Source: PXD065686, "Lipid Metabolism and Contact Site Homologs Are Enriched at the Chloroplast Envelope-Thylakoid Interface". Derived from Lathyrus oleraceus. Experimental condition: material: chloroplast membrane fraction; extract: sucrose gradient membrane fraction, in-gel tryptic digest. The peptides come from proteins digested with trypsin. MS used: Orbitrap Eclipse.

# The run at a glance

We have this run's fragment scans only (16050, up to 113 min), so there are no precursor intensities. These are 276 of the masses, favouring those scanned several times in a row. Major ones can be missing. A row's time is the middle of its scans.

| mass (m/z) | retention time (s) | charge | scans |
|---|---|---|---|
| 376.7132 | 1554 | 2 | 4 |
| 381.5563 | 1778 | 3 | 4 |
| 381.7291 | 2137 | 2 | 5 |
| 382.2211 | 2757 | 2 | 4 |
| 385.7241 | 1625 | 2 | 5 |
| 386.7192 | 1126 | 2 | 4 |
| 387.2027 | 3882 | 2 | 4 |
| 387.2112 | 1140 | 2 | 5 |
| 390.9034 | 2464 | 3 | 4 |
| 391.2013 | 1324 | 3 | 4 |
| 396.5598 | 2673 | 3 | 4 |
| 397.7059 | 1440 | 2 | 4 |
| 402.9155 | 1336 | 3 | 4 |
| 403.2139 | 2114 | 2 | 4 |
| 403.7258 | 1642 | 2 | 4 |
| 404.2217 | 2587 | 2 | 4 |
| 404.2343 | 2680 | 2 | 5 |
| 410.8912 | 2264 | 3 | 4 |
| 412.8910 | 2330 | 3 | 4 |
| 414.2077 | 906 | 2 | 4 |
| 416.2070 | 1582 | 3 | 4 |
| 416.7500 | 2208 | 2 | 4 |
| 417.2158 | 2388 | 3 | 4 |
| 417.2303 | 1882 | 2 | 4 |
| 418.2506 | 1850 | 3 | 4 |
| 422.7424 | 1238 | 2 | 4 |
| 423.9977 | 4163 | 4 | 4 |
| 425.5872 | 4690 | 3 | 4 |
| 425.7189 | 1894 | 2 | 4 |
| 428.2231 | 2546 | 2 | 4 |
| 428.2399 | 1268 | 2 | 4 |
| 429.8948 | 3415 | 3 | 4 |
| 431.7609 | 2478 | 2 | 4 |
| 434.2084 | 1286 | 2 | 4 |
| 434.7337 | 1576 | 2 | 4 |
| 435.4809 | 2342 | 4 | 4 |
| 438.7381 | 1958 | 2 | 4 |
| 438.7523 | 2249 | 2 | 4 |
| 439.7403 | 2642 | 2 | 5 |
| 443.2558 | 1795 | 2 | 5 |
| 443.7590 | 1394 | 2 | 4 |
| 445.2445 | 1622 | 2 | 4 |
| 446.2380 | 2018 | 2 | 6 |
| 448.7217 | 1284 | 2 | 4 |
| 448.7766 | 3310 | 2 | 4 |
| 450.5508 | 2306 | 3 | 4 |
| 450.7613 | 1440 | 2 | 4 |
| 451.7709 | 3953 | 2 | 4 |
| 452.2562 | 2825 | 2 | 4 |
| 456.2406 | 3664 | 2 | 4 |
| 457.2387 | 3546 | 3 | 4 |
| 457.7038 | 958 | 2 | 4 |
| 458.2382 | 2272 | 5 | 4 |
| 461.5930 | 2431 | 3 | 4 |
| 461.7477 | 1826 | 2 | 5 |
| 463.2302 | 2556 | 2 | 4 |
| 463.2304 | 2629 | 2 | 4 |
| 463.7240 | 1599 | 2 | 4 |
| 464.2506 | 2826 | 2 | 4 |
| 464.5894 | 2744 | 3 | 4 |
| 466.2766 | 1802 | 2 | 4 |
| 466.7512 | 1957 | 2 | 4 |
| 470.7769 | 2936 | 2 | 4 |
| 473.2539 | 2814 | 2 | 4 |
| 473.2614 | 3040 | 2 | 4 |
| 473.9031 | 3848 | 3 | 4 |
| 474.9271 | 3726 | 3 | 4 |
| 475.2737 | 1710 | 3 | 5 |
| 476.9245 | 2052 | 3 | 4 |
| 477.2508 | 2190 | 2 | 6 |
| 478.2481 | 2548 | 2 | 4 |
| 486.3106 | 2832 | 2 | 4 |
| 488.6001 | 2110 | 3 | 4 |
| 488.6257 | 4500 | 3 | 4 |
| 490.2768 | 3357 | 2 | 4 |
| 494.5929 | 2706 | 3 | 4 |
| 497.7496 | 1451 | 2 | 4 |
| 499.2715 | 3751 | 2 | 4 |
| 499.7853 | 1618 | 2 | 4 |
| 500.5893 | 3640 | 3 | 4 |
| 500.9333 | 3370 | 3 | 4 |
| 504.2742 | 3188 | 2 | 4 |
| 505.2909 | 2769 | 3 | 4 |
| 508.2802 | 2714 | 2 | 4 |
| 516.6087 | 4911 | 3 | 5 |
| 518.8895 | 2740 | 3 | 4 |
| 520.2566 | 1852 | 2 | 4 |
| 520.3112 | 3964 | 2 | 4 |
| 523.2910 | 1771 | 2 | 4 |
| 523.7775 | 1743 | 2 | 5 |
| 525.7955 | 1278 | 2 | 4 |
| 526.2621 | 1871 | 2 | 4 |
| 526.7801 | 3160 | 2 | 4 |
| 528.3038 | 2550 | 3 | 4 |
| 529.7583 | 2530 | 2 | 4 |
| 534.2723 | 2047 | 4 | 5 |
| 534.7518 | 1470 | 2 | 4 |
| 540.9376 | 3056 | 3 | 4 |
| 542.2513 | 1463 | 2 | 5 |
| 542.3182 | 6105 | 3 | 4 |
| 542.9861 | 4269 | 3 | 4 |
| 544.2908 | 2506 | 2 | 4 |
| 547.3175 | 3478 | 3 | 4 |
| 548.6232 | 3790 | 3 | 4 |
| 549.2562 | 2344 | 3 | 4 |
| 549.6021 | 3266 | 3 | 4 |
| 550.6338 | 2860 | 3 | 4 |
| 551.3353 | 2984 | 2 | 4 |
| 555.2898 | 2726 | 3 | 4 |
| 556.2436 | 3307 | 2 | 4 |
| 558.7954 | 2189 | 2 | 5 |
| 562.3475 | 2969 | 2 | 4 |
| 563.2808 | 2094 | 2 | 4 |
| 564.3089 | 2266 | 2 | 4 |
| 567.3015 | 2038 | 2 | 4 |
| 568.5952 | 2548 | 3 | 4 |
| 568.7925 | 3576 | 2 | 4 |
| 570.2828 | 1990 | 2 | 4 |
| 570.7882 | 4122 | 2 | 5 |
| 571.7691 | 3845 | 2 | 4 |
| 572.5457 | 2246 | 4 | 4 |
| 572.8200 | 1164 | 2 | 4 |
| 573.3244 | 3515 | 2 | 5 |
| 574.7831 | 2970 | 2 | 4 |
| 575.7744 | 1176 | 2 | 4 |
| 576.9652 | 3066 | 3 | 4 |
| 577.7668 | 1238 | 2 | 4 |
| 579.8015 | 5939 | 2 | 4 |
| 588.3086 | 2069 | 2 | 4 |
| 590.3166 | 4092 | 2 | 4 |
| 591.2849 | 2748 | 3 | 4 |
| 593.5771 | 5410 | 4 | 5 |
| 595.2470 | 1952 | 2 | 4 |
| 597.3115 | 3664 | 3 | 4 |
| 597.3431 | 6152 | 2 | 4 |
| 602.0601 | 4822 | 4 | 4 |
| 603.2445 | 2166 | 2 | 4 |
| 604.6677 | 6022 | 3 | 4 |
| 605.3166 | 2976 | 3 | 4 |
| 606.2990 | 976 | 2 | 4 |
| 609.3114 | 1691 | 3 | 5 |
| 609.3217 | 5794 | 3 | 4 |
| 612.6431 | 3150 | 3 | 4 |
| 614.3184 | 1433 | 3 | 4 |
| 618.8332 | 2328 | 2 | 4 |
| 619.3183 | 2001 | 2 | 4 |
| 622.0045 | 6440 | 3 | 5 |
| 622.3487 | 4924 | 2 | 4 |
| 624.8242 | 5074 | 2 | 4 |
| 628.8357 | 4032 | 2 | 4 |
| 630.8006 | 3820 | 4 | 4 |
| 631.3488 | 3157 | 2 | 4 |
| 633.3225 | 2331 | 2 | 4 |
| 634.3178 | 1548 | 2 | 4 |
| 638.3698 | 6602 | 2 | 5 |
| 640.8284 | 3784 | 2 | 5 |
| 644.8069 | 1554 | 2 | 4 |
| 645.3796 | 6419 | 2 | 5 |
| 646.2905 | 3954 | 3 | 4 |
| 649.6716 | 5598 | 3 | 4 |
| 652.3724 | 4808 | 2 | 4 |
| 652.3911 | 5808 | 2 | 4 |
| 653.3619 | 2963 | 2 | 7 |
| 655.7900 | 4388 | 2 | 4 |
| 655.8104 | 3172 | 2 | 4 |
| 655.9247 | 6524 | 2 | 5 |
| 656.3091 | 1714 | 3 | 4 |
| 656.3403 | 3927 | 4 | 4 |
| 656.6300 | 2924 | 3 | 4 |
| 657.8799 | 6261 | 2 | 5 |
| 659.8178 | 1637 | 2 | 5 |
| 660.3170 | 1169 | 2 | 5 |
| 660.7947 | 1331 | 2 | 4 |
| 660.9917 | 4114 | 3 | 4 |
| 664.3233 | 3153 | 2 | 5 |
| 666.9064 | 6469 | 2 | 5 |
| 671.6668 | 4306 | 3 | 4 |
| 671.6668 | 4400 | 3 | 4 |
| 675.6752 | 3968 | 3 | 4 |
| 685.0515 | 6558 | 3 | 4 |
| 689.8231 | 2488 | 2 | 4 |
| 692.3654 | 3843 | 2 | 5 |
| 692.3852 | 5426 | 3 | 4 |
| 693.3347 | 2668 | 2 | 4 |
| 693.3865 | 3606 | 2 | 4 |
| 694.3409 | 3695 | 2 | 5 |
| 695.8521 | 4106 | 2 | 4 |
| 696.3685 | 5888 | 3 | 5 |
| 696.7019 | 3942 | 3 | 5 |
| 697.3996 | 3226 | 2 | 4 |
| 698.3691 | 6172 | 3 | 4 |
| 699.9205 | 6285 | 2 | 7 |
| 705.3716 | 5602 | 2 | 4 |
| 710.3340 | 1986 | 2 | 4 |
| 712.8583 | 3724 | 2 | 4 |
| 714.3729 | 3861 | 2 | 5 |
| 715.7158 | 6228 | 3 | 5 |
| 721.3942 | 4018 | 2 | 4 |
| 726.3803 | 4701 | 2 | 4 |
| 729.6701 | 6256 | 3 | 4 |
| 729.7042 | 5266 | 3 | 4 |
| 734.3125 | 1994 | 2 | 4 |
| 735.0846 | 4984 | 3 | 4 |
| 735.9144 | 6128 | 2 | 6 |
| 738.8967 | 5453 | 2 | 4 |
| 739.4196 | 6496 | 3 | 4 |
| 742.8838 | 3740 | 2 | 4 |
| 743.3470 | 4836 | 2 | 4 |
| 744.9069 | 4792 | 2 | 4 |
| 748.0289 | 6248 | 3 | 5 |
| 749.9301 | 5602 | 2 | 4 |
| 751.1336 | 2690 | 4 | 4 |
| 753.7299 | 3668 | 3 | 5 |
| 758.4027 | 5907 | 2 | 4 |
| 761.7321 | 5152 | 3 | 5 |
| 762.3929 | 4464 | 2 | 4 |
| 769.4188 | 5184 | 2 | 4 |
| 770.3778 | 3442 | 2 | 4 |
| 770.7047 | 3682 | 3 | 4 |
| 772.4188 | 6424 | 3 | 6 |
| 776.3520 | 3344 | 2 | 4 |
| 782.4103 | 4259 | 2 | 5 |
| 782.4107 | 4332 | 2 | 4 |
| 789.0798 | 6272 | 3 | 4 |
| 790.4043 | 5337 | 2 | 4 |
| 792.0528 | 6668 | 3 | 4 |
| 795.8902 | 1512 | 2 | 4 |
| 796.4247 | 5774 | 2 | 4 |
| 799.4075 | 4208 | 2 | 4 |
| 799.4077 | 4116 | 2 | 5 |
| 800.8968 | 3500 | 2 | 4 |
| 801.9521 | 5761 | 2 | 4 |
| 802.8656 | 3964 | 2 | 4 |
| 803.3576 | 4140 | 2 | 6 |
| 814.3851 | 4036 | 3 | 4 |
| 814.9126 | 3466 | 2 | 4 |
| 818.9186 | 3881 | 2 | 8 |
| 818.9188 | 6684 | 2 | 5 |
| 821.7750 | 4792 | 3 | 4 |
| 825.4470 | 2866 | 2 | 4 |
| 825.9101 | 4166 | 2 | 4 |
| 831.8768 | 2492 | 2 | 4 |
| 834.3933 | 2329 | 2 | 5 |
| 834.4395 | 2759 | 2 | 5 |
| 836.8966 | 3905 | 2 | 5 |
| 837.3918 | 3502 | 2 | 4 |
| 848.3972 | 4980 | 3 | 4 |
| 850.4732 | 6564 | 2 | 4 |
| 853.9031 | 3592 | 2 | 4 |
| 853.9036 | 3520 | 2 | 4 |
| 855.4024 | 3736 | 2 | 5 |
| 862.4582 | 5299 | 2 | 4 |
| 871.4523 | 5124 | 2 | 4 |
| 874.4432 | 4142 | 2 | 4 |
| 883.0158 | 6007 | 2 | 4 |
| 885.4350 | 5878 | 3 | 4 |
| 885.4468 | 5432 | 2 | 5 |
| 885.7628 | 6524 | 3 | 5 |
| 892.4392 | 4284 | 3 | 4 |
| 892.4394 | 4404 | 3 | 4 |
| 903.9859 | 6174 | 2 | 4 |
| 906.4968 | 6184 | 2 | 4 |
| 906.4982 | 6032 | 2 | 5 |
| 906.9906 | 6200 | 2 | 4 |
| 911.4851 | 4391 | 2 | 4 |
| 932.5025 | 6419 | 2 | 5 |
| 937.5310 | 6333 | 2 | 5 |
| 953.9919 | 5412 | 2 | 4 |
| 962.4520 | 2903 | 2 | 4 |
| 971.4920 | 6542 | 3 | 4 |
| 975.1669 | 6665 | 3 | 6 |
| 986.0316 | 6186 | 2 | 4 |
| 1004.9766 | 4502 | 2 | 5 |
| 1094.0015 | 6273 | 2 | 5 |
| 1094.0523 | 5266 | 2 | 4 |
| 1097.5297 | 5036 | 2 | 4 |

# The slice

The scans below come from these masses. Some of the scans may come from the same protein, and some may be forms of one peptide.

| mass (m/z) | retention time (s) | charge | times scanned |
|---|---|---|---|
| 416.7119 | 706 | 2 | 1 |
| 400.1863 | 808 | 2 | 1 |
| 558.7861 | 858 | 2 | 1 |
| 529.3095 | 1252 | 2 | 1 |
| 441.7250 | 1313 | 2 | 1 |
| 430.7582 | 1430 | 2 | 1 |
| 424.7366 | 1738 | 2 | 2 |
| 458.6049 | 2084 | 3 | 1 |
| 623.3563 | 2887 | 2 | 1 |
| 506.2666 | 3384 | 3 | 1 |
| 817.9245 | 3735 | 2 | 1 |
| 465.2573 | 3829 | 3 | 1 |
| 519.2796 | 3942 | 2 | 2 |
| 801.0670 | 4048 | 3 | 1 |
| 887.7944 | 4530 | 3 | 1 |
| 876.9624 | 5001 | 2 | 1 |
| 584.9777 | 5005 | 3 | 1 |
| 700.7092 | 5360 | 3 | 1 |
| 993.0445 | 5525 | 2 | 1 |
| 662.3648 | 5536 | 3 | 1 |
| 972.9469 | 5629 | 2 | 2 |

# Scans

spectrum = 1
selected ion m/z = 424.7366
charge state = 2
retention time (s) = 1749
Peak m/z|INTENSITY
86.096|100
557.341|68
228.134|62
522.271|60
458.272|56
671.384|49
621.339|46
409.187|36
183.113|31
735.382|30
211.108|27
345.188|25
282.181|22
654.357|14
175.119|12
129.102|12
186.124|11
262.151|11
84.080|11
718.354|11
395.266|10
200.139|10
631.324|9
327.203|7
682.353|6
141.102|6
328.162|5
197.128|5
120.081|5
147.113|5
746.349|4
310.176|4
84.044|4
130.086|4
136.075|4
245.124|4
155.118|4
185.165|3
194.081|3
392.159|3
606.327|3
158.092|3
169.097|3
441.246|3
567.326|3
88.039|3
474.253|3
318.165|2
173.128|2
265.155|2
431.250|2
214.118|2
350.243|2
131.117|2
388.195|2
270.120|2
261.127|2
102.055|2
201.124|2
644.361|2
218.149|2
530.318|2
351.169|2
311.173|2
Interpretation: LNVLM[+15.9949]SR
Match confidence: 0.99
From: Uncharacterized protein (KIW84_015818, A0A9D5H117)
What each peak is: imm(L/I) (86.096) | y1-NH3+ (158.092) | y1+ (175.119) | internal-NV-CO (186.124) | a2+ (200.139) | b2-NH3+ (211.108) | internal-NV (214.118) | b2+ (228.134) | y2-NH3+ (245.124) | internal-LM[+15.9949] (261.127) | y2+ (262.151) | b3-NH3+ (310.176) | y5++ (311.173) | b3+ (327.203) | y3-CH4SO+ (345.188) | y3-NH3+ (392.159) | y3+ (409.187) | y4-CH4SO+ (458.272) | y4+ (522.271) | y5-CH4SO+ (557.341) | y5+ (621.339) | y6-CH4SO+ (671.384) | y6-NH3+ (718.354) | y6+ (735.382)

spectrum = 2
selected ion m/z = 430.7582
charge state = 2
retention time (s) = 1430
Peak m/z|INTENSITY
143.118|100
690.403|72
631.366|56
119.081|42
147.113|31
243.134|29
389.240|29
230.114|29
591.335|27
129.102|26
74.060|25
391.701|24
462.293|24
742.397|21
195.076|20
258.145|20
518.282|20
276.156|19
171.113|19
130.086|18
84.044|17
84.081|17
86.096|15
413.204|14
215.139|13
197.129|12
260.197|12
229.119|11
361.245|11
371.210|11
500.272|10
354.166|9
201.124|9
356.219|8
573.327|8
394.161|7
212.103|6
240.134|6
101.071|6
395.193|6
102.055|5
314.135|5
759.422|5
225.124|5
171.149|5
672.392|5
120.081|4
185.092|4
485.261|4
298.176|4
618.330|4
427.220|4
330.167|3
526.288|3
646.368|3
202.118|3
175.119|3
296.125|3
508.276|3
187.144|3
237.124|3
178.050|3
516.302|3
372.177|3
Interpretation: AVVETTLK
Match confidence: 0.99
From: ARC6 IMS domain-containing protein (KIW84_060142, A0A9D4W021)
What each peak is: imm(T) (74.060) | imm(E-H2O) (84.044) | imm(K-NH3) (84.081) | imm(L/I) (86.096) | imm(E) (102.055) | y1-H2O+ (129.102) | y1-NH3+ (130.086) | a2+ (143.118) | y1+ (147.113) | b2+ (171.113) | y2+ (260.197) | internal-VET (330.167) | y3+ (361.245) | y4+ (462.293) | b5+ (500.272) | y5-H2O+ (573.327) | y5+ (591.335) | y6-H2O+ (672.392) | y6+ (690.403)

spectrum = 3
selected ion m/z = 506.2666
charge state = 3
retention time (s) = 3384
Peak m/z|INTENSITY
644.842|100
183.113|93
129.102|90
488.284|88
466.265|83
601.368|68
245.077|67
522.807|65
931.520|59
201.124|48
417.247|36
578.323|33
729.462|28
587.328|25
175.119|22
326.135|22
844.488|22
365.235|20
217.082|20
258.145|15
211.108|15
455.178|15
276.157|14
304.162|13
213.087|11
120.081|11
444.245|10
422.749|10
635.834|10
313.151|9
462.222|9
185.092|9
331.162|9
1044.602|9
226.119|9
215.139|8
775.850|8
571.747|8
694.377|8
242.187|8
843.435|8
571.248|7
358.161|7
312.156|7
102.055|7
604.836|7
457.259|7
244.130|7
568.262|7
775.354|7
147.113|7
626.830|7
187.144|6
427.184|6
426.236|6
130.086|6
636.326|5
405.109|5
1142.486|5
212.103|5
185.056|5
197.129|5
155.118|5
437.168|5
Interpretation: EVDEISDKLALER
Match confidence: 0.99
From: SLH domain-containing protein (KIW84_022914, A0A9D4YFH8)
What each peak is: a1+ (102.055) | y1+ (175.119) | a2+ (201.124) | b2-H2O+ (211.108) | internal-DE-CO (217.082) | internal-KL (242.187) | internal-DK (244.130) | internal-DE (245.077) | y2+ (304.162) | internal-SDK-H2O (313.151) | b3-H2O+ (326.135) | internal-SDK (331.162) | internal-DEI (358.161) | y6++ (365.235) | y3+ (417.247) | y7++ (422.749) | internal-ISDK (444.245) | b4-H2O+ (455.178) | y8-H2O++ (457.259) | y8++ (466.265) | y4+ (488.284) | y9++ (522.807) | b5-H2O+ (568.262) | y10-H2O++ (578.323) | y10++ (587.328) | y5+ (601.368) | y11-H2O++ (635.834) | y11-NH3++ (636.326) | y11++ (644.842) | y12++ (694.377) | y6+ (729.462) | y7+ (844.488) | y8+ (931.520) | y9+ (1044.602)

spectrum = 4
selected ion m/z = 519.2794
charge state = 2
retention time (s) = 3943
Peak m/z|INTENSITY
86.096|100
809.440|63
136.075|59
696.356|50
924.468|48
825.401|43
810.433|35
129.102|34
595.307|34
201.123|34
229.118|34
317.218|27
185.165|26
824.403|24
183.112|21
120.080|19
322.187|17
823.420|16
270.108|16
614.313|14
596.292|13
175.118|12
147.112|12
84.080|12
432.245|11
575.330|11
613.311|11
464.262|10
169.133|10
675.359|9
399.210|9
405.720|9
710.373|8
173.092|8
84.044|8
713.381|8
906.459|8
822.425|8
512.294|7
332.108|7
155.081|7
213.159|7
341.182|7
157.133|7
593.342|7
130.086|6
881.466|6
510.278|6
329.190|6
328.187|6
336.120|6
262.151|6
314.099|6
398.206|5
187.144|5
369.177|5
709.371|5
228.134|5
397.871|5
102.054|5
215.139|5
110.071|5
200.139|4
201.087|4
Interpretation: LDLTYDGLK
Match confidence: 0.99
From: Uncharacterized protein (KIW84_015818, A0A9D5H117)
What each peak is: imm(K-NH3) (84.080) | imm(L/I) (86.096) | y1-H2O+ (129.102) | y1-NH3+ (130.086) | imm(Y) (136.075) | y1+ (147.112) | internal-LT-CO (187.144) | a2+ (201.123) | internal-LT (215.139) | b2+ (229.118) | y3+ (317.218) | internal-YDG (336.120) | y4+ (432.245) | precursor-H2O++ (510.278) | y5+ (595.307) | y6+ (696.356) | y7+ (809.440) | y8-H2O+ (906.459) | y8+ (924.468)

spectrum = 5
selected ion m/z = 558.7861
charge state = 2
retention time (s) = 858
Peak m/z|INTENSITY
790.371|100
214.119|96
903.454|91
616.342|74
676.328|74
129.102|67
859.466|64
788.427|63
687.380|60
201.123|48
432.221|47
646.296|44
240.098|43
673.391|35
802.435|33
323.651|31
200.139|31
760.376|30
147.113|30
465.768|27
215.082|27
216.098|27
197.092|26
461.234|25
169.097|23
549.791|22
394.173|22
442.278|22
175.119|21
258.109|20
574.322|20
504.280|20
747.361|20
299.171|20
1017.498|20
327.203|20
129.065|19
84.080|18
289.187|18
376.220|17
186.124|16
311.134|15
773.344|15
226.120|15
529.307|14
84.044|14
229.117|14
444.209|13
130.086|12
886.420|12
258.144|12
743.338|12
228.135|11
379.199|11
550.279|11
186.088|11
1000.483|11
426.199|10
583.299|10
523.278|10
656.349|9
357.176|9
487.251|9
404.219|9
Interpretation: VNLNGDQTQK
Match confidence: 0.99
From: peptidylprolyl isomerase (KIW84_075608, A0A9D5A039)
What each peak is: imm(Q-NH3) (84.044) | imm(K-NH3) (84.080) | y1-H2O+ (129.102) | y1-NH3+ (130.086) | y1+ (147.113) | a2+ (186.124) | b2-NH3+ (197.092) | b2+ (214.119) | y2-NH3+ (258.144) | b3+ (327.203) | y3+ (376.220) | y4-NH3+ (487.251) | y4+ (504.280) | precursor-NH3++ (550.279) | y6+ (676.328) | y7-NH3+ (773.344) | y7+ (790.371) | y8-NH3+ (886.420) | y8+ (903.454) | y9+ (1017.498)

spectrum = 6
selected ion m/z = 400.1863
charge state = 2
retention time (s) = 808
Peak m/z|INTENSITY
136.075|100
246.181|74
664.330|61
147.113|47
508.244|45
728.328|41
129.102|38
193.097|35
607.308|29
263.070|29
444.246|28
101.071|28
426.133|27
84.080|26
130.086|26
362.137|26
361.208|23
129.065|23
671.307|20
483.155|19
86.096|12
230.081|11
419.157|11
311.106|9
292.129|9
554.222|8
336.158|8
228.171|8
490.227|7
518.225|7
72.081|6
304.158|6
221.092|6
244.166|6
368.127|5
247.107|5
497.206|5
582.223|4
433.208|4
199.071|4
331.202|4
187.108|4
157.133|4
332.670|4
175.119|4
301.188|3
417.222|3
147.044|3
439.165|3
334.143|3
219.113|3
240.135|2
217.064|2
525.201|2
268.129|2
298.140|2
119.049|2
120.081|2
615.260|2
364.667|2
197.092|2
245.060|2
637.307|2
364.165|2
Interpretation: AGYM[+15.9949]DVK
Match confidence: 0.99
From: SLH domain-containing protein (KIW84_022914, A0A9D4YFH8)
What each peak is: imm(V) (72.081) | imm(K-NH3) (84.080) | a2+ (101.071) | b2+ (129.065) | y1-H2O+ (129.102) | y1-NH3+ (130.086) | imm(Y) (136.075) | y1+ (147.113) | internal-GY-CO (193.097) | internal-GY (221.092) | y2-H2O+ (228.171) | y2+ (246.181) | internal-M[+15.9949]D (263.070) | b3+ (292.129) | y5-CH4SO++ (304.158) | internal-YM[+15.9949] (311.106) | y6-CH4SO++ (332.670) | y5++ (336.158) | y3+ (361.208) | internal-M[+15.9949]DV (362.137) | y6++ (364.667) | internal-GYM[+15.9949] (368.127) | internal-YM[+15.9949]D (426.133) | b4+ (439.165) | y4-CH4SO+ (444.246) | internal-GYM[+15.9949]D (483.155) | y4+ (508.244) | internal-YM[+15.9949]DV (525.201) | y5-CH4SO+ (607.308) | y6-CH4SO+ (664.330) | y5+ (671.307) | y6+ (728.328)

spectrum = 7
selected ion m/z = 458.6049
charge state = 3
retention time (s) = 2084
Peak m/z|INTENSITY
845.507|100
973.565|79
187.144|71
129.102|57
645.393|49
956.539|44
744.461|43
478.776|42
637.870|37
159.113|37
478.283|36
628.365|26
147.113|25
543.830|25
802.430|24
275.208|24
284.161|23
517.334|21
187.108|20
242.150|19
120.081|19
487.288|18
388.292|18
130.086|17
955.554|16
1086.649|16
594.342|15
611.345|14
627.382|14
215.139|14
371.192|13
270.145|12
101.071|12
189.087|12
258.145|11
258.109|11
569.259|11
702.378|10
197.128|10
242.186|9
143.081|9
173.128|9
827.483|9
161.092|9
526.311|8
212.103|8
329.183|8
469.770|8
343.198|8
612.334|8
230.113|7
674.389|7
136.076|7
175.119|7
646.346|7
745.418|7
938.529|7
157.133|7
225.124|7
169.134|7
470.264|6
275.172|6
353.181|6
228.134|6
Interpretation: VSTIQTVQELKK
Match confidence: 0.99
From: peptidylprolyl isomerase (KIW84_075608, A0A9D5A039)
What each peak is: imm(Q) (101.071) | y1-H2O+ (129.102) | y1-NH3+ (130.086) | y1+ (147.113) | a2+ (159.113) | internal-ST-CO (161.092) | b2+ (187.108) | internal-TI-CO (187.144) | internal-ST (189.087) | internal-TI-H2O (197.128) | internal-QT-H2O (212.103) | internal-TI (215.139) | internal-VQ (228.134) | internal-QT (230.113) | internal-IQ (242.150) | internal-LK (242.186) | internal-QE (258.109) | b3-H2O+ (270.145) | y2+ (275.208) | internal-QTV (329.183) | internal-TIQ (343.198) | internal-QEL-H2O (353.181) | internal-QEL (371.192) | y3+ (388.292) | internal-VQEL (470.264) | y8-H2O++ (478.283) | y8-NH3++ (478.776) | y8++ (487.288) | y4+ (517.334) | y9++ (543.830) | b6-H2O+ (612.334) | y5-H2O+ (627.382) | y5-NH3+ (628.365) | y11++ (637.870) | y5+ (645.393) | y6+ (744.461) | y7+ (845.507) | y8-H2O+ (955.554) | y8-NH3+ (956.539) | y8+ (973.565) | y9+ (1086.649)

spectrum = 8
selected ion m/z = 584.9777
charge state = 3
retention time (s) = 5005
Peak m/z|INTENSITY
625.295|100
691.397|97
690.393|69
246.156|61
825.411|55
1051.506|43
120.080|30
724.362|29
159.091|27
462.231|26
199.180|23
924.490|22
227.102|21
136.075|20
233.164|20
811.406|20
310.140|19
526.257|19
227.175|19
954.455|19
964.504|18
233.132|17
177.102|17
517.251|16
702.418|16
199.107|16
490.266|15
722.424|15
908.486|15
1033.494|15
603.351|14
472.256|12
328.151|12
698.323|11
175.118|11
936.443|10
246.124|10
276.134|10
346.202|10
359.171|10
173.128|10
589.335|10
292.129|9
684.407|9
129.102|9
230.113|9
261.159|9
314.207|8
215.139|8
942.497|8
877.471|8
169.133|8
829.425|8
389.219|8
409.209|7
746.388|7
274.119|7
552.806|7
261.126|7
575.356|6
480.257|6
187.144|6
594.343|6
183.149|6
Interpretation: IFQTLVPETVYTDAR
Match confidence: 0.99
From: Uncharacterized protein (KIW84_015818, A0A9D5H117)
What each peak is: imm(F) (120.080) | imm(Y) (136.075) | y1+ (175.118) | internal-TL-CO (187.144) | internal-PE-CO (199.107) | internal-TL (215.139) | internal-PE (227.102) | internal-QT (230.113) | a2+ (233.164) | y2+ (246.156) | b2+ (261.159) | internal-FQ (276.134) | internal-PET-H2O (310.140) | internal-TLV (314.207) | internal-PET (328.151) | b3+ (389.219) | y4+ (462.231) | b4-H2O+ (472.256) | b4+ (490.266) | y9-H2O++ (517.251) | y9++ (526.257) | a5+ (575.356) | b5+ (603.351) | y5+ (625.295) | b6-H2O+ (684.407) | b6+ (702.418) | y6+ (724.362) | y7+ (825.411) | y8-H2O+ (936.443) | y8+ (954.455) | y9-H2O+ (1033.494) | y9+ (1051.506)

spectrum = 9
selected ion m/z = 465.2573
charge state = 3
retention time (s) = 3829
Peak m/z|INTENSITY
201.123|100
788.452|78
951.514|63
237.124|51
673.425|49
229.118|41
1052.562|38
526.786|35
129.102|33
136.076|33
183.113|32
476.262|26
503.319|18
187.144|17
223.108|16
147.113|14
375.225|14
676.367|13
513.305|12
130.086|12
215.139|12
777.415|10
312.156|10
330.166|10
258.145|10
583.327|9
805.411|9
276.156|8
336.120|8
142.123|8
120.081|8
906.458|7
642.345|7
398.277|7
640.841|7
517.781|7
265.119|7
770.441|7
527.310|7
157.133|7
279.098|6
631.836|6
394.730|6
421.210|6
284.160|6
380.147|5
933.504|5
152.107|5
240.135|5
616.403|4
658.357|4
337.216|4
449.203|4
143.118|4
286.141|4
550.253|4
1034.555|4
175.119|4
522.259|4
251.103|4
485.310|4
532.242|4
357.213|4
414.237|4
Relative to scan 4, this peptide measures about 356.21 Da heavier. The peaks in common include that scan's b2+ and y1+. Shifted by that mass: that scan's y3+ to 673.425 (y6+ here), y4+ to 788.452 (y7+ here), y5+ to 951.514 (y8+ here), y6+ to 1052.562 (y9+ here).
Interpretation: LDLTYDGLKVEK
Match confidence: 0.99
From: Uncharacterized protein (KIW84_015818, A0A9D5H117)
What each peak is: y1-H2O+ (129.102) | y1-NH3+ (130.086) | imm(Y) (136.076) | y1+ (147.113) | internal-LT-CO (187.144) | a2+ (201.123) | internal-LT (215.139) | b2+ (229.118) | internal-TY-CO (237.124) | internal-YD-CO (251.103) | y2-H2O+ (258.145) | internal-TY (265.119) | y2+ (276.156) | internal-YD (279.098) | internal-DGL (286.141) | internal-DLT-H2O (312.156) | internal-DLT (330.166) | internal-YDG (336.120) | y6++ (337.216) | y3-H2O+ (357.213) | y3+ (375.225) | internal-TYD (380.147) | y7++ (394.730) | internal-GLKV (398.277) | internal-DGLK (414.237) | internal-YDGL (449.203) | y8++ (476.262) | y4-H2O+ (485.310) | y4+ (503.319) | y9-H2O++ (517.781) | y9++ (526.786) | y10++ (583.327) | y5+ (616.403) | y11-H2O++ (631.836) | y11++ (640.841) | y6+ (673.425) | y7-H2O+ (770.441) | y7+ (788.452) | y8-H2O+ (933.504) | y8+ (951.514) | y9-H2O+ (1034.555) | y9+ (1052.562)

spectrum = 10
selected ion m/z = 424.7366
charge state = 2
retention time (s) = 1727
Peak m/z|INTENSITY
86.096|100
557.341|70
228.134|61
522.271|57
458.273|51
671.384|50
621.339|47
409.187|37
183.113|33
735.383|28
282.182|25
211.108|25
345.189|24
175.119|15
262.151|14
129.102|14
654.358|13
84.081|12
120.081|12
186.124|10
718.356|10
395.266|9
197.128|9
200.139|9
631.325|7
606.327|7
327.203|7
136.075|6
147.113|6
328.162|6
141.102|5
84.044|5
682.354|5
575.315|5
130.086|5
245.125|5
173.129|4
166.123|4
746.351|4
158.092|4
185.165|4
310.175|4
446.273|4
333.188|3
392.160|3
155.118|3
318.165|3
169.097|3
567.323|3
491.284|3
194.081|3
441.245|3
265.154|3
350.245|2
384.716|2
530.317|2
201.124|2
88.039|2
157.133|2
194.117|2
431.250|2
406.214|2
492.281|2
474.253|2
The same precursor as scan 1 and at about the same time. Shared peaks include scan 1's b2+, b3+, y1+, y2+, y3+, y4+, y5+ and y6+.
Interpretation: LNVLM[+15.9949]SR
Match confidence: 0.99
From: Uncharacterized protein (KIW84_015818, A0A9D5H117)
What each peak is: imm(L/I) (86.096) | y1-NH3+ (158.092) | y1+ (175.119) | a2+ (200.139) | b2-NH3+ (211.108) | b2+ (228.134) | y2-NH3+ (245.125) | y2+ (262.151) | b3-NH3+ (310.175) | b3+ (327.203) | y3-CH4SO+ (345.189) | y3-NH3+ (392.160) | y3+ (409.187) | y4-CH4SO+ (458.273) | y4+ (522.271) | y5-CH4SO+ (557.341) | y5+ (621.339) | y6-CH4SO+ (671.384) | y6-NH3+ (718.356) | y6+ (735.383)

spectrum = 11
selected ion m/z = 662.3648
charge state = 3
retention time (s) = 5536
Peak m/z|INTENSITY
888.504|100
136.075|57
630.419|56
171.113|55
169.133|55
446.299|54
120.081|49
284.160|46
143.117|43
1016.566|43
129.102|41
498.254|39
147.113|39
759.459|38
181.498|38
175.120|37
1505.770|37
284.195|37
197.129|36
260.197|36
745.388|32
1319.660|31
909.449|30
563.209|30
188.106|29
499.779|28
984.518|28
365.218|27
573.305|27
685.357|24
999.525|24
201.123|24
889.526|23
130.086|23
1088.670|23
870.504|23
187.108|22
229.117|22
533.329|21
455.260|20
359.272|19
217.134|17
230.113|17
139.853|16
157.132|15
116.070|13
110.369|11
Interpretation: VAIPVSVDSTQEEALSVLK
Match confidence: 0.99
From: SLH domain-containing protein (KIW84_022914, A0A9D4YFH8)
What each peak is: y1-H2O+ (129.102) | y1-NH3+ (130.086) | a2+ (143.117) | y1+ (147.113) | internal-PV-CO (169.133) | b2+ (171.113) | internal-VS (187.108) | internal-PV (197.129) | internal-LS (201.123) | internal-TQ (230.113) | y2+ (260.197) | internal-PVS (284.160) | b3+ (284.195) | y3+ (359.272) | y4+ (446.299) | internal-PVSVD (498.254) | y9-H2O++ (499.779) | y6+ (630.419) | y7+ (759.459) | y8-H2O+ (870.504) | y8+ (888.504) | y9-NH3+ (999.525) | y9+ (1016.566) | y12+ (1319.660) | y14+ (1505.770)

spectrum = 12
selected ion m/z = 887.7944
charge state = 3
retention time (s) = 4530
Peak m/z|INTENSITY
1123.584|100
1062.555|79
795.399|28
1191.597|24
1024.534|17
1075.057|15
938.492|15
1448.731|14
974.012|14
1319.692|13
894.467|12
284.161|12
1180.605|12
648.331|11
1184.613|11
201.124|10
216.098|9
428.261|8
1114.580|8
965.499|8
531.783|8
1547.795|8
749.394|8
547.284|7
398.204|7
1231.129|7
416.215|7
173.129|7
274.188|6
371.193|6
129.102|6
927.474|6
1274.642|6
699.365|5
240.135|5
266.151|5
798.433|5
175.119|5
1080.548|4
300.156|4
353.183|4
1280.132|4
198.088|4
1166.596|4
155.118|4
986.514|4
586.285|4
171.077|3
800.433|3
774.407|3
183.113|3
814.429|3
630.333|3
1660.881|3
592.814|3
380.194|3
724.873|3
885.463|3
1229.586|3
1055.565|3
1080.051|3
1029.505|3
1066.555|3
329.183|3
Interpretation: LSTNPTTASQLVEKEPAVFTGSEVR
Match confidence: 0.99
From: mitochondrial processing peptidase (KIW84_034697, A0A9D4Y4M4)
What each peak is: a2+ (173.129) | y1+ (175.119) | b2-H2O+ (183.113) | internal-TN-H2O (198.088) | b2+ (201.124) | internal-TN (216.098) | y2+ (274.188) | b3-H2O+ (284.161) | internal-PTT (300.156) | internal-SQL (329.183) | internal-PTTA (371.193) | y7++ (398.204) | b4+ (416.215) | y10++ (531.783) | y5+ (547.284) | internal-PTTASQ (586.285) | y6+ (648.331) | y13++ (724.873) | y14++ (774.407) | y7+ (795.399) | y8+ (894.467) | y17++ (938.492) | y9+ (965.499) | y18++ (974.012) | y19++ (1024.534) | y10+ (1062.555) | y20-NH3++ (1066.555) | y20++ (1075.057) | b11+ (1114.580) | y21++ (1123.584) | y22++ (1180.605) | y11+ (1191.597) | y23++ (1231.129) | y24++ (1274.642) | y12+ (1319.692) | y13+ (1448.731) | y14+ (1547.795) | y15+ (1660.881)

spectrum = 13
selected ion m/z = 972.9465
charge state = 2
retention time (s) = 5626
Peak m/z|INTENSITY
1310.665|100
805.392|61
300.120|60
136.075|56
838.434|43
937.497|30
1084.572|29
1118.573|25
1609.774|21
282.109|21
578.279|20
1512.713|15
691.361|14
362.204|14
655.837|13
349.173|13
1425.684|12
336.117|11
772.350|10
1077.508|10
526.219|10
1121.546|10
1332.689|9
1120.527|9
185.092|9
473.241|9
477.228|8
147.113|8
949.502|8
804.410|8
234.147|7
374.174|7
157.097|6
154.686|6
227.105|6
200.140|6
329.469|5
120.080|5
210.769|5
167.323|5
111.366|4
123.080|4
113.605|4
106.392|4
Interpretation: DGYPSDPEFVFLTDGASK
Match confidence: 0.99
From: Glutamate--glyoxylate aminotransferase 1 (KIW84_023070, A0A9D5BBN9)
What each peak is: imm(F) (120.080) | imm(Y) (136.075) | y1+ (147.113) | internal-PS-CO (157.097) | internal-PS (185.092) | internal-PE (227.105) | y2+ (234.147) | internal-PSD-H2O (282.109) | internal-PSD (300.120) | b3+ (336.117) | y4+ (362.204) | internal-PEF (374.174) | internal-PEFV (473.241) | y5+ (477.228) | y6+ (578.279) | y12++ (655.837) | y7+ (691.361) | y15++ (805.392) | y8+ (838.434) | y9+ (937.497) | y10+ (1084.572) | y12+ (1310.665) | y13+ (1425.684) | y14+ (1512.713) | y15+ (1609.774)

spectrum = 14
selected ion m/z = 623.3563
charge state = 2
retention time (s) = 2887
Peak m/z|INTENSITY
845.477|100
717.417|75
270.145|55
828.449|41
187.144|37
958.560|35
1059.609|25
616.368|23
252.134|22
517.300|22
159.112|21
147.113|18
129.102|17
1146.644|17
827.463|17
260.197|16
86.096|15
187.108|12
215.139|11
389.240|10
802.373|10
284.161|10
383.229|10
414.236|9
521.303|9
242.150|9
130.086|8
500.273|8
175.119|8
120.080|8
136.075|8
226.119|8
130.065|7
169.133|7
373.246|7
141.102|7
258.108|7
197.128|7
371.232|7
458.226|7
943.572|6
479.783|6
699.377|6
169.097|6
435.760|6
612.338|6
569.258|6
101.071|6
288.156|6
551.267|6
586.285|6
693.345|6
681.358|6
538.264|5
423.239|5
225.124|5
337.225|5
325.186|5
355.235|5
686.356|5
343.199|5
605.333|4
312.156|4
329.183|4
Against scan 7, the neutral mass is about 128.09 Da lighter. The peaks in common include that scan's b2+ and y1+. Moved by the same mass: scan 7's y3+ to 260.197 (y2+ here), y4+ to 389.240 (y3+ here), y5+ to 517.300 (y4+ here), y6+ to 616.368 (y5+ here), y7+ to 717.417 (y6+ here).
Interpretation: VSTIQTVQELK
Match confidence: 0.99
From: peptidylprolyl isomerase (KIW84_075608, A0A9D5A039)
What each peak is: imm(L/I) (86.096) | imm(Q) (101.071) | y1-H2O+ (129.102) | y1-NH3+ (130.086) | y1+ (147.113) | a2+ (159.112) | b2-H2O+ (169.097) | b2+ (187.108) | internal-TI-CO (187.144) | internal-TI-H2O (197.128) | internal-TI (215.139) | internal-IQ (242.150) | internal-QE (258.108) | y2+ (260.197) | b3-H2O+ (270.145) | b3+ (288.156) | internal-TIQ-H2O (325.186) | internal-QTV (329.183) | internal-TIQ (343.199) | y3-H2O+ (371.232) | b4-H2O+ (383.229) | y3+ (389.240) | y7-H2O++ (414.236) | y7++ (423.239) | internal-TVQE (458.226) | y8++ (479.783) | y4-NH3+ (500.273) | y4+ (517.300) | y9-H2O++ (521.303) | b6-H2O+ (612.338) | y5+ (616.368) | y6+ (717.417) | y7-H2O+ (827.463) | y7-NH3+ (828.449) | y7+ (845.477) | y8+ (958.560) | y9+ (1059.609) | y10+ (1146.644)

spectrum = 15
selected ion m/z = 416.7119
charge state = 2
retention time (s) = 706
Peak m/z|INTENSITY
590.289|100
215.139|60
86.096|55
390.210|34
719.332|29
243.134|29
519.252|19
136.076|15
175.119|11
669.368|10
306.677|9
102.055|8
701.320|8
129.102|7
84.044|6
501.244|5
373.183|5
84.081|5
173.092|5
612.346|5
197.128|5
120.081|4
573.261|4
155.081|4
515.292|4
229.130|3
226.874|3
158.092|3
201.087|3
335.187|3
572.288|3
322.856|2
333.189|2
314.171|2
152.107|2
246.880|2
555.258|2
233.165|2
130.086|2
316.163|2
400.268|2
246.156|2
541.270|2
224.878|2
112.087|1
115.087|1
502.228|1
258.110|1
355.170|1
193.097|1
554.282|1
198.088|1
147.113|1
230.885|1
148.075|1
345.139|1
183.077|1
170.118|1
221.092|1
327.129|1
Interpretation: LEAEGSAR
Match confidence: 0.99
From: SLH domain-containing protein (KIW84_022914, A0A9D4YFH8)
What each peak is: imm(E-H2O) (84.044) | imm(L/I) (86.096) | imm(E) (102.055) | imm(R-NH3) (112.087) | y1-NH3+ (158.092) | internal-EA-CO (173.092) | y1+ (175.119) | internal-EA-H2O (183.077) | internal-EA (201.087) | a2+ (215.139) | y2-NH3+ (229.130) | b2+ (243.134) | y2+ (246.156) | internal-AEG (258.110) | b3+ (314.171) | y3-NH3+ (316.163) | y3+ (333.189) | internal-AEGS (345.139) | y4-NH3+ (373.183) | y4+ (390.210) | y5-H2O+ (501.244) | y5-NH3+ (502.228) | y5+ (519.252) | y6-NH3+ (573.261) | y6+ (590.289) | y7-H2O+ (701.320) | y7+ (719.332)

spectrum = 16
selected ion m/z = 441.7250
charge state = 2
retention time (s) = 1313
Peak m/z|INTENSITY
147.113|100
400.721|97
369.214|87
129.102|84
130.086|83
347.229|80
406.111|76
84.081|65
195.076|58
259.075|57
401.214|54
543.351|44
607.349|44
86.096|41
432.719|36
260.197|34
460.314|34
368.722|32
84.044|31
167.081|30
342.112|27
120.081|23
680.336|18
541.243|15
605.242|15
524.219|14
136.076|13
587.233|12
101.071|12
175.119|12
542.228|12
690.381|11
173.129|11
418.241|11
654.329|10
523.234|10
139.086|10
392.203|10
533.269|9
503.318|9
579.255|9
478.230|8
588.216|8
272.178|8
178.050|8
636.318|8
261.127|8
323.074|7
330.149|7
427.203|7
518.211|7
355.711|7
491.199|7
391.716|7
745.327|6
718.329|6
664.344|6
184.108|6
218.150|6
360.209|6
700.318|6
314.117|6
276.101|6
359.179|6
Interpretation: QM[+15.9949]M[+15.9949]LSLK
Match confidence: 0.99
From: SLH domain-containing protein (KIW84_022914, A0A9D4YFH8)
What each peak is: imm(Q-NH3) (84.044) | imm(K-NH3) (84.081) | imm(L/I) (86.096) | a1+ (101.071) | y1-H2O+ (129.102) | y1-NH3+ (130.086) | y1+ (147.113) | b2-NH3+ (259.075) | y2+ (260.197) | b2+ (276.101) | y3+ (347.229) | b3-NH3+ (406.111) | precursor-H2O++ (432.719) | y4+ (460.314) | b4-H2O+ (518.211) | y5-CH4SO+ (543.351) | b5-H2O+ (605.242) | y5+ (607.349) | b6-H2O+ (718.329)

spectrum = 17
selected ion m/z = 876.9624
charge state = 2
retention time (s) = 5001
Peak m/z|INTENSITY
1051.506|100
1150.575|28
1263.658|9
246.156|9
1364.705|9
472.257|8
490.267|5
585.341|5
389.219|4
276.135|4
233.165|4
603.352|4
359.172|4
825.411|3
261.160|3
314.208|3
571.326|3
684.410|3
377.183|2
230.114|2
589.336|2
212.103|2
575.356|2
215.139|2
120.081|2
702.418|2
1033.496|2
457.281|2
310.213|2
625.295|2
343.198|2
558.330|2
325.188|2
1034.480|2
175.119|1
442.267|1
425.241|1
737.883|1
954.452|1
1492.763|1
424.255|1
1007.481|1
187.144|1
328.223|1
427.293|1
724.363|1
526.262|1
The same neutral mass as scan 8, at another charge and at about the same time. The peaks in common include that scan's y1+, y2+, y5+, y6+, y7+, y8+, y9+ and y9++.
Interpretation: IFQTLVPETVYTDAR
Match confidence: 0.99
From: Uncharacterized protein (KIW84_015818, A0A9D5H117)
What each peak is: imm(F) (120.081) | y1+ (175.119) | internal-TL-CO (187.144) | internal-QT-H2O (212.103) | internal-TL (215.139) | internal-QT (230.114) | a2+ (233.165) | y2+ (246.156) | b2+ (261.160) | internal-FQ (276.135) | internal-LVP (310.213) | internal-TLV (314.208) | internal-QTL-H2O (325.188) | internal-QTL (343.198) | internal-FQT-H2O (359.172) | internal-FQT (377.183) | b3+ (389.219) | internal-QTLV (442.267) | b4-H2O+ (472.257) | b4+ (490.267) | y9++ (526.262) | a5+ (575.356) | b5-H2O+ (585.341) | b5+ (603.352) | y5+ (625.295) | b6-H2O+ (684.410) | b6+ (702.418) | y6+ (724.363) | y13-H2O++ (737.883) | y7+ (825.411) | y8+ (954.452) | y9-H2O+ (1033.496) | y9-NH3+ (1034.480) | y9+ (1051.506) | y10+ (1150.575) | y11+ (1263.658) | y12+ (1364.705) | y13+ (1492.763)

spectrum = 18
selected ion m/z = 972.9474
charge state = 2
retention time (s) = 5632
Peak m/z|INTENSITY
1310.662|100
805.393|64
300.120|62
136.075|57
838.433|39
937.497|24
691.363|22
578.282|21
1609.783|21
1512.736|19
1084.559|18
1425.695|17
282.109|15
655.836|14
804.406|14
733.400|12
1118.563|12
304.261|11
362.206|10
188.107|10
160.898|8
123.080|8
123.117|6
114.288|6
Same precursor as scan 13 and at about the same time. The peaks in common include scan 13's y9+, y10+, y12+, y12++, y13+, y14+, y15+ and y15++.
Interpretation: DGYPSDPEFVFLTDGASK
Match confidence: 0.99
From: Glutamate--glyoxylate aminotransferase 1 (KIW84_023070, A0A9D5BBN9)
What each peak is: imm(Y) (136.075) | internal-PSD-H2O (282.109) | internal-PSD (300.120) | y4+ (362.206) | y6+ (578.282) | y12++ (655.836) | y7+ (691.363) | y15++ (805.393) | y8+ (838.433) | y9+ (937.497) | y10+ (1084.559) | y12+ (1310.662) | y13+ (1425.695) | y14+ (1512.736) | y15+ (1609.783)

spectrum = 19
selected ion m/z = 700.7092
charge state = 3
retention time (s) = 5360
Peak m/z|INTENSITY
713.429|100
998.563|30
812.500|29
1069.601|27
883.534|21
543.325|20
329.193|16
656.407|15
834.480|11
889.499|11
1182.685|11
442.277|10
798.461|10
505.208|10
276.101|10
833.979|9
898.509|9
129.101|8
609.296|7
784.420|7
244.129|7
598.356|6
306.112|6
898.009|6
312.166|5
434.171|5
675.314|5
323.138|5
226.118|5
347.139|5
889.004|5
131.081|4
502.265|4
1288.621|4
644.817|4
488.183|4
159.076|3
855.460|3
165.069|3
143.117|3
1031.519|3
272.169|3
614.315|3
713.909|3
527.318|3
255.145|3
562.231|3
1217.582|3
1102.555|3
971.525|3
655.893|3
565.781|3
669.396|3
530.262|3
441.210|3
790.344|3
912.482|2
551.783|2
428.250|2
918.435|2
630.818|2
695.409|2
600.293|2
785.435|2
Interpretation: SAM[+15.9949]QAGIDKLADAVGLTLGPR
Match confidence: 0.99
From: RuBisCO large subunit-binding protein subunit alpha, chloroplastic (P08926)
What each peak is: a2+ (131.081) | b2+ (159.076) | internal-DK (244.129) | y2-NH3+ (255.145) | y2+ (272.169) | internal-M[+15.9949]Q (276.101) | b3+ (306.112) | y3-NH3+ (312.166) | y3+ (329.193) | internal-AM[+15.9949]Q (347.139) | internal-DKLA (428.250) | b4+ (434.171) | b5-CH4SO+ (441.210) | y4+ (442.277) | b5-NH3+ (488.183) | b5+ (505.208) | y5+ (543.325) | b11++ (551.783) | b6+ (562.231) | b12-H2O++ (600.293) | b12++ (609.296) | b13++ (644.817) | y13++ (655.893) | y6+ (656.407) | b7+ (675.314) | y7+ (713.429) | b8+ (790.344) | y16++ (798.461) | y8+ (812.500) | y17++ (833.979) | y17++ M+1 (834.480) | y9+ (883.534) | y18-H2O++ (889.004) | y18-NH3++ (889.499) | y18++ (898.009) | y18++ M+1 (898.509) | b9+ (918.435) | y19++ (971.525) | y10+ (998.563) | b10+ (1031.519) | y11+ (1069.601) | b11+ (1102.555) | y12+ (1182.685) | b12+ (1217.582) | b13+ (1288.621)

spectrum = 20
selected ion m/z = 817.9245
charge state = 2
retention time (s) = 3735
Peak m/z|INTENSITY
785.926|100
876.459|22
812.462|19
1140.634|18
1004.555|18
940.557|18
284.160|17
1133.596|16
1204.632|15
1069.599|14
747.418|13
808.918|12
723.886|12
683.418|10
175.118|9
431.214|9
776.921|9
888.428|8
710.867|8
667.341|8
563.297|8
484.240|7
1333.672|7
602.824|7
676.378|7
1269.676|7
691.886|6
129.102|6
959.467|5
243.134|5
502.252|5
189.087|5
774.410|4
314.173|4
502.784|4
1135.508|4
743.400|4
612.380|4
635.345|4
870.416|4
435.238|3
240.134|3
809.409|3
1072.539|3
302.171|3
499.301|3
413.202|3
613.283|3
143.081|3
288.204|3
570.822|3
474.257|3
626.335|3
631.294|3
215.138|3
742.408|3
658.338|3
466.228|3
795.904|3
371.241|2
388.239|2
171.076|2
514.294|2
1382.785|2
Interpretation: STLEAEKEALQM[+15.9949]LR
Match confidence: 0.99
From: SLH domain-containing protein (KIW84_022914, A0A9D4YFH8)
What each peak is: b2-H2O+ (171.076) | y1+ (175.118) | b2+ (189.087) | internal-TL (215.138) | internal-LE (243.134) | b3-H2O+ (284.160) | y2+ (288.204) | b3+ (302.171) | internal-LEA (314.173) | y3-CH4SO+ (371.241) | b4-H2O+ (413.202) | b4+ (431.214) | y3+ (435.238) | a5+ (474.257) | b5-H2O+ (484.240) | y4-CH4SO+ (499.301) | b5+ (502.252) | y8++ (502.784) | y4+ (563.297) | y10-CH4SO++ (570.822) | y10++ (602.824) | y5-CH4SO+ (612.380) | b6-H2O+ (613.283) | b6+ (631.294) | y11-CH4SO++ (635.345) | y11-H2O++ (658.338) | y11++ (667.341) | y5+ (676.378) | y6-CH4SO+ (683.418) | y12-CH4SO++ (691.886) | y12++ (723.886) | y13-CH4SO++ (742.408) | y6+ (747.418) | y13++ (774.410) | precursor-CH4SO++ (785.926) | precursor-H2O++ (808.918) | precursor-NH3++ (809.409) | y7-CH4SO+ (812.462) | b8-H2O+ (870.416) | y7+ (876.459) | b8+ (888.428) | y8-CH4SO+ (940.557) | b9+ (959.467) | y8+ (1004.555) | y9-CH4SO+ (1069.599) | b10+ (1072.539) | y9+ (1133.596) | y10-CH4SO+ (1140.634) | y10+ (1204.632) | y11-CH4SO+ (1269.676) | y11+ (1333.672)

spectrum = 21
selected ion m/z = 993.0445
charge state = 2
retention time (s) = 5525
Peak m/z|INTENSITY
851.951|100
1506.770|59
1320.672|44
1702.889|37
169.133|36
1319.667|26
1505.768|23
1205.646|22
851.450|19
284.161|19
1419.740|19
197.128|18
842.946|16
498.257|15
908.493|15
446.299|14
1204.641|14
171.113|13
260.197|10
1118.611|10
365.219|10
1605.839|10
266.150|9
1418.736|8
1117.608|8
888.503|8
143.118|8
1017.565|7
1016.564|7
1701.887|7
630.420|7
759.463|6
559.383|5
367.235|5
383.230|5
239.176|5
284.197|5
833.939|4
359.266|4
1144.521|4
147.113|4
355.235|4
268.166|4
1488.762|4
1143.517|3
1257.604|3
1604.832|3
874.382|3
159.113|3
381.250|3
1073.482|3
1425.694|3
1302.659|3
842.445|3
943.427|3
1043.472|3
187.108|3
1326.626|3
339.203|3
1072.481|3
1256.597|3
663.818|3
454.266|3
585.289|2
The same neutral mass as scan 11, in a different charge state and at about the same time. Shared peaks include scan 11's y3+, y4+, y6+, y7+, y8+, y9+, y12+ and y14+.
Interpretation: VAIPVSVDSTQEEALSVLK
Match confidence: 0.99
From: SLH domain-containing protein (KIW84_022914, A0A9D4YFH8)
What each peak is: a2+ (143.118) | y1+ (147.113) | b2+ (171.113) | y2+ (260.197) | internal-PVS-H2O (266.150) | internal-PVS (284.161) | b3+ (284.197) | y3+ (359.266) | b4+ (381.250) | internal-PVSV (383.230) | y4+ (446.299) | internal-PVSVD (498.257) | y5+ (559.383) | internal-PVSVDS (585.289) | y6+ (630.420) | y7+ (759.463) | y16-H2O++ (842.445) | y16++ (851.450) | y8+ (888.503) | y9+ (1016.564) | y9+ M+1 (1017.565) | y10+ (1117.608) | y10+ M+1 (1118.611) | y11+ (1204.641) | y12+ (1319.667) | y13+ (1418.736) | y14+ (1505.768) | y15+ (1604.832) | y16+ (1701.887)

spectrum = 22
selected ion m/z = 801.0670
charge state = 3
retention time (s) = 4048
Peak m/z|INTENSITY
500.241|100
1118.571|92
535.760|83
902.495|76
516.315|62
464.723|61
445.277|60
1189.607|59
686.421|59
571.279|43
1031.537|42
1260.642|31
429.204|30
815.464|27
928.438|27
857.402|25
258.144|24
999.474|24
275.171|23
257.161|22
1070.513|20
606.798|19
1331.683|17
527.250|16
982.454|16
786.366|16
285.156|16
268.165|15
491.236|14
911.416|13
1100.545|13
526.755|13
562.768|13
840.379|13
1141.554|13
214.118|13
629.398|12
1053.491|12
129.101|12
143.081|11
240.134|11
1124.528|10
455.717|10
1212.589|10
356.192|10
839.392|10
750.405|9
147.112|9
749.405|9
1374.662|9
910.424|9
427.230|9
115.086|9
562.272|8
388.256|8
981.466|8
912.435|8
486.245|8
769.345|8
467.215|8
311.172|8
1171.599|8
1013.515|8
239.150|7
Interpretation: QKAEEEAAAAAAAASESEGIAGIQK
Match confidence: 0.99
From: Calnexin homolog (KIW84_051818, A0A9D4WNC7)
What each peak is: internal-AA-CO (115.086) | y1-H2O+ (129.101) | internal-AA (143.081) | y1+ (147.112) | internal-AAA (214.118) | b2-H2O+ (239.150) | b2-NH3+ (240.134) | b2+ (257.161) | y2-NH3+ (258.144) | y2+ (275.171) | internal-AAAA (285.156) | b3-NH3+ (311.172) | y3+ (388.256) | b8++ (429.204) | y4+ (445.277) | b9-H2O++ (455.717) | b9++ (464.723) | b10-H2O++ (491.236) | b10++ (500.241) | y5+ (516.315) | b11-H2O++ (526.755) | b11-NH3++ (527.250) | b11++ (535.760) | b12-H2O++ (562.272) | b12-NH3++ (562.768) | b12++ (571.279) | b13++ (606.798) | y6+ (629.398) | y7+ (686.421) | b7-NH3+ (769.345) | b7+ (786.366) | y8+ (815.464) | b8-H2O+ (839.392) | b8-NH3+ (840.379) | b8+ (857.402) | y9+ (902.495) | b9-H2O+ (910.424) | b9-NH3+ (911.416) | b9+ (928.438) | b10-H2O+ (981.466) | b10-NH3+ (982.454) | b10+ (999.474) | y10+ (1031.537) | b11-NH3+ (1053.491) | b11+ (1070.513) | y11+ (1118.571) | b12-NH3+ (1124.528) | b12+ (1141.554) | y12-H2O+ (1171.599) | y12+ (1189.607) | b13+ (1212.589) | y13+ (1260.642) | y14+ (1331.683)

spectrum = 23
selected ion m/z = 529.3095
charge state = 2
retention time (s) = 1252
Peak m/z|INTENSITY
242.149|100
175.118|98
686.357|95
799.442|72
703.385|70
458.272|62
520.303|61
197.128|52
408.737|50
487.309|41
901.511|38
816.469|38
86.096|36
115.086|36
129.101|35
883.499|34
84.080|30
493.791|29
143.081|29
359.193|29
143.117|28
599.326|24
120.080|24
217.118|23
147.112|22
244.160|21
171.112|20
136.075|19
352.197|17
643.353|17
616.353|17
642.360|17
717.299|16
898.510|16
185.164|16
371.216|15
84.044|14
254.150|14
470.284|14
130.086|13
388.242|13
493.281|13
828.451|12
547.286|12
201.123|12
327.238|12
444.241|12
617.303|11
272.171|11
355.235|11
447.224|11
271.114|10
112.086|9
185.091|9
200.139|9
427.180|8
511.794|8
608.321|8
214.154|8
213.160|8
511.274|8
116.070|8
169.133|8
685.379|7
Interpretation: AAVLSEVGRR
Match confidence: 0.99
From: SLH domain-containing protein (KIW84_022914, A0A9D4YFH8)
What each peak is: imm(E-H2O) (84.044) | imm(L/I) (86.096) | imm(R-NH3) (112.086) | a2+ (115.086) | b2+ (143.081) | internal-AV-CO (143.117) | internal-AV (171.112) | y1+ (175.118) | internal-VL-CO (185.164) | internal-LS (201.123) | internal-VL (213.160) | a3+ (214.154) | b3+ (242.149) | a4+ (327.238) | y6++ (352.197) | b4+ (355.235) | y3-NH3+ (371.216) | y3+ (388.242) | y7++ (408.737) | y8++ (458.272) | y4-NH3+ (470.284) | y4+ (487.309) | y9++ (493.791) | precursor-H2O++ (520.303) | y5-NH3+ (599.326) | y5+ (616.353) | y6-H2O+ (685.379) | y6-NH3+ (686.357) | y6+ (703.385) | y7-NH3+ (799.442) | y7+ (816.469) | b9+ (883.499) | y8-NH3+ (898.510)

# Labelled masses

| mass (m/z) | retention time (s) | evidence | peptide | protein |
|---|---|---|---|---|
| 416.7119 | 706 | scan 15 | LEAEGSAR | SLH domain-containing protein (A0A9D4YFH8) |
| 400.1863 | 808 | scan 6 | AGYM[+15.9949]DVK | SLH domain-containing protein (A0A9D4YFH8) |
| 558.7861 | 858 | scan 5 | VNLNGDQTQK | peptidylprolyl isomerase (A0A9D5A039) |
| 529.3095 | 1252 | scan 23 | AAVLSEVGRR | SLH domain-containing protein (A0A9D4YFH8) |
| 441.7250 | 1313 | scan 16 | QM[+15.9949]M[+15.9949]LSLK | SLH domain-containing protein (A0A9D4YFH8) |
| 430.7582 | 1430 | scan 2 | AVVETTLK | ARC6 IMS domain-containing protein (A0A9D4W021) |
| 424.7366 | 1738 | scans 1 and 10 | LNVLM[+15.9949]SR | Uncharacterized protein (A0A9D5H117) |
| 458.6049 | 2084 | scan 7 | VSTIQTVQELKK | peptidylprolyl isomerase (A0A9D5A039) |
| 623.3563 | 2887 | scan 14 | VSTIQTVQELK | peptidylprolyl isomerase (A0A9D5A039) |
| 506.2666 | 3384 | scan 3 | EVDEISDKLALER | SLH domain-containing protein (A0A9D4YFH8) |
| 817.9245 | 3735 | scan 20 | STLEAEKEALQM[+15.9949]LR | SLH domain-containing protein (A0A9D4YFH8) |
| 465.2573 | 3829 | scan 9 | LDLTYDGLKVEK | Uncharacterized protein (A0A9D5H117) |
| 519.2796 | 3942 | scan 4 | LDLTYDGLK | Uncharacterized protein (A0A9D5H117) |
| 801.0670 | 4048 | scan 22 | QKAEEEAAAAAAAASESEGIAGIQK | Calnexin homolog (A0A9D4WNC7) |
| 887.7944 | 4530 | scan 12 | LSTNPTTASQLVEKEPAVFTGSEVR | mitochondrial processing peptidase (A0A9D4Y4M4) |
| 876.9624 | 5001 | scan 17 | IFQTLVPETVYTDAR | Uncharacterized protein (A0A9D5H117) |
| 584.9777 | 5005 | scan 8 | IFQTLVPETVYTDAR | Uncharacterized protein (A0A9D5H117) |
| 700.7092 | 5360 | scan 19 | SAM[+15.9949]QAGIDKLADAVGLTLGPR | RuBisCO large subunit-binding protein subunit alpha, chloroplastic (P08926) |
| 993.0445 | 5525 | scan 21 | VAIPVSVDSTQEEALSVLK | SLH domain-containing protein (A0A9D4YFH8) |
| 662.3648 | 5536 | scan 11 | VAIPVSVDSTQEEALSVLK | SLH domain-containing protein (A0A9D4YFH8) |
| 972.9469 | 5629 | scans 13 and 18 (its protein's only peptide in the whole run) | DGYPSDPEFVFLTDGASK | Glutamate--glyoxylate aminotransferase 1 (A0A9D5BBN9) (rests on one peptide) |

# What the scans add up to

- Scans 1, 4, 8, 9, 10 and 17: 4 peptides of Uncharacterized protein (KIW84_015818, A0A9D5H117). These scans cover residues 57-63, 139-153 and 330-341 of its 810 residues.
- Scans 3, 6, 11, 15, 16, 20, 21 and 23: 7 peptides of SLH domain-containing protein (KIW84_022914, A0A9D4YFH8). These scans cover residues 139-157, 290-296, 356-363, 435-441, 443-455, 484-497 and 511-520 of its 527 residues.
- Scans 5, 7 and 14: 3 peptides of peptidylprolyl isomerase (KIW84_075608, A0A9D5A039). These scans cover residues 99-108 and 181-192 of its 211 residues.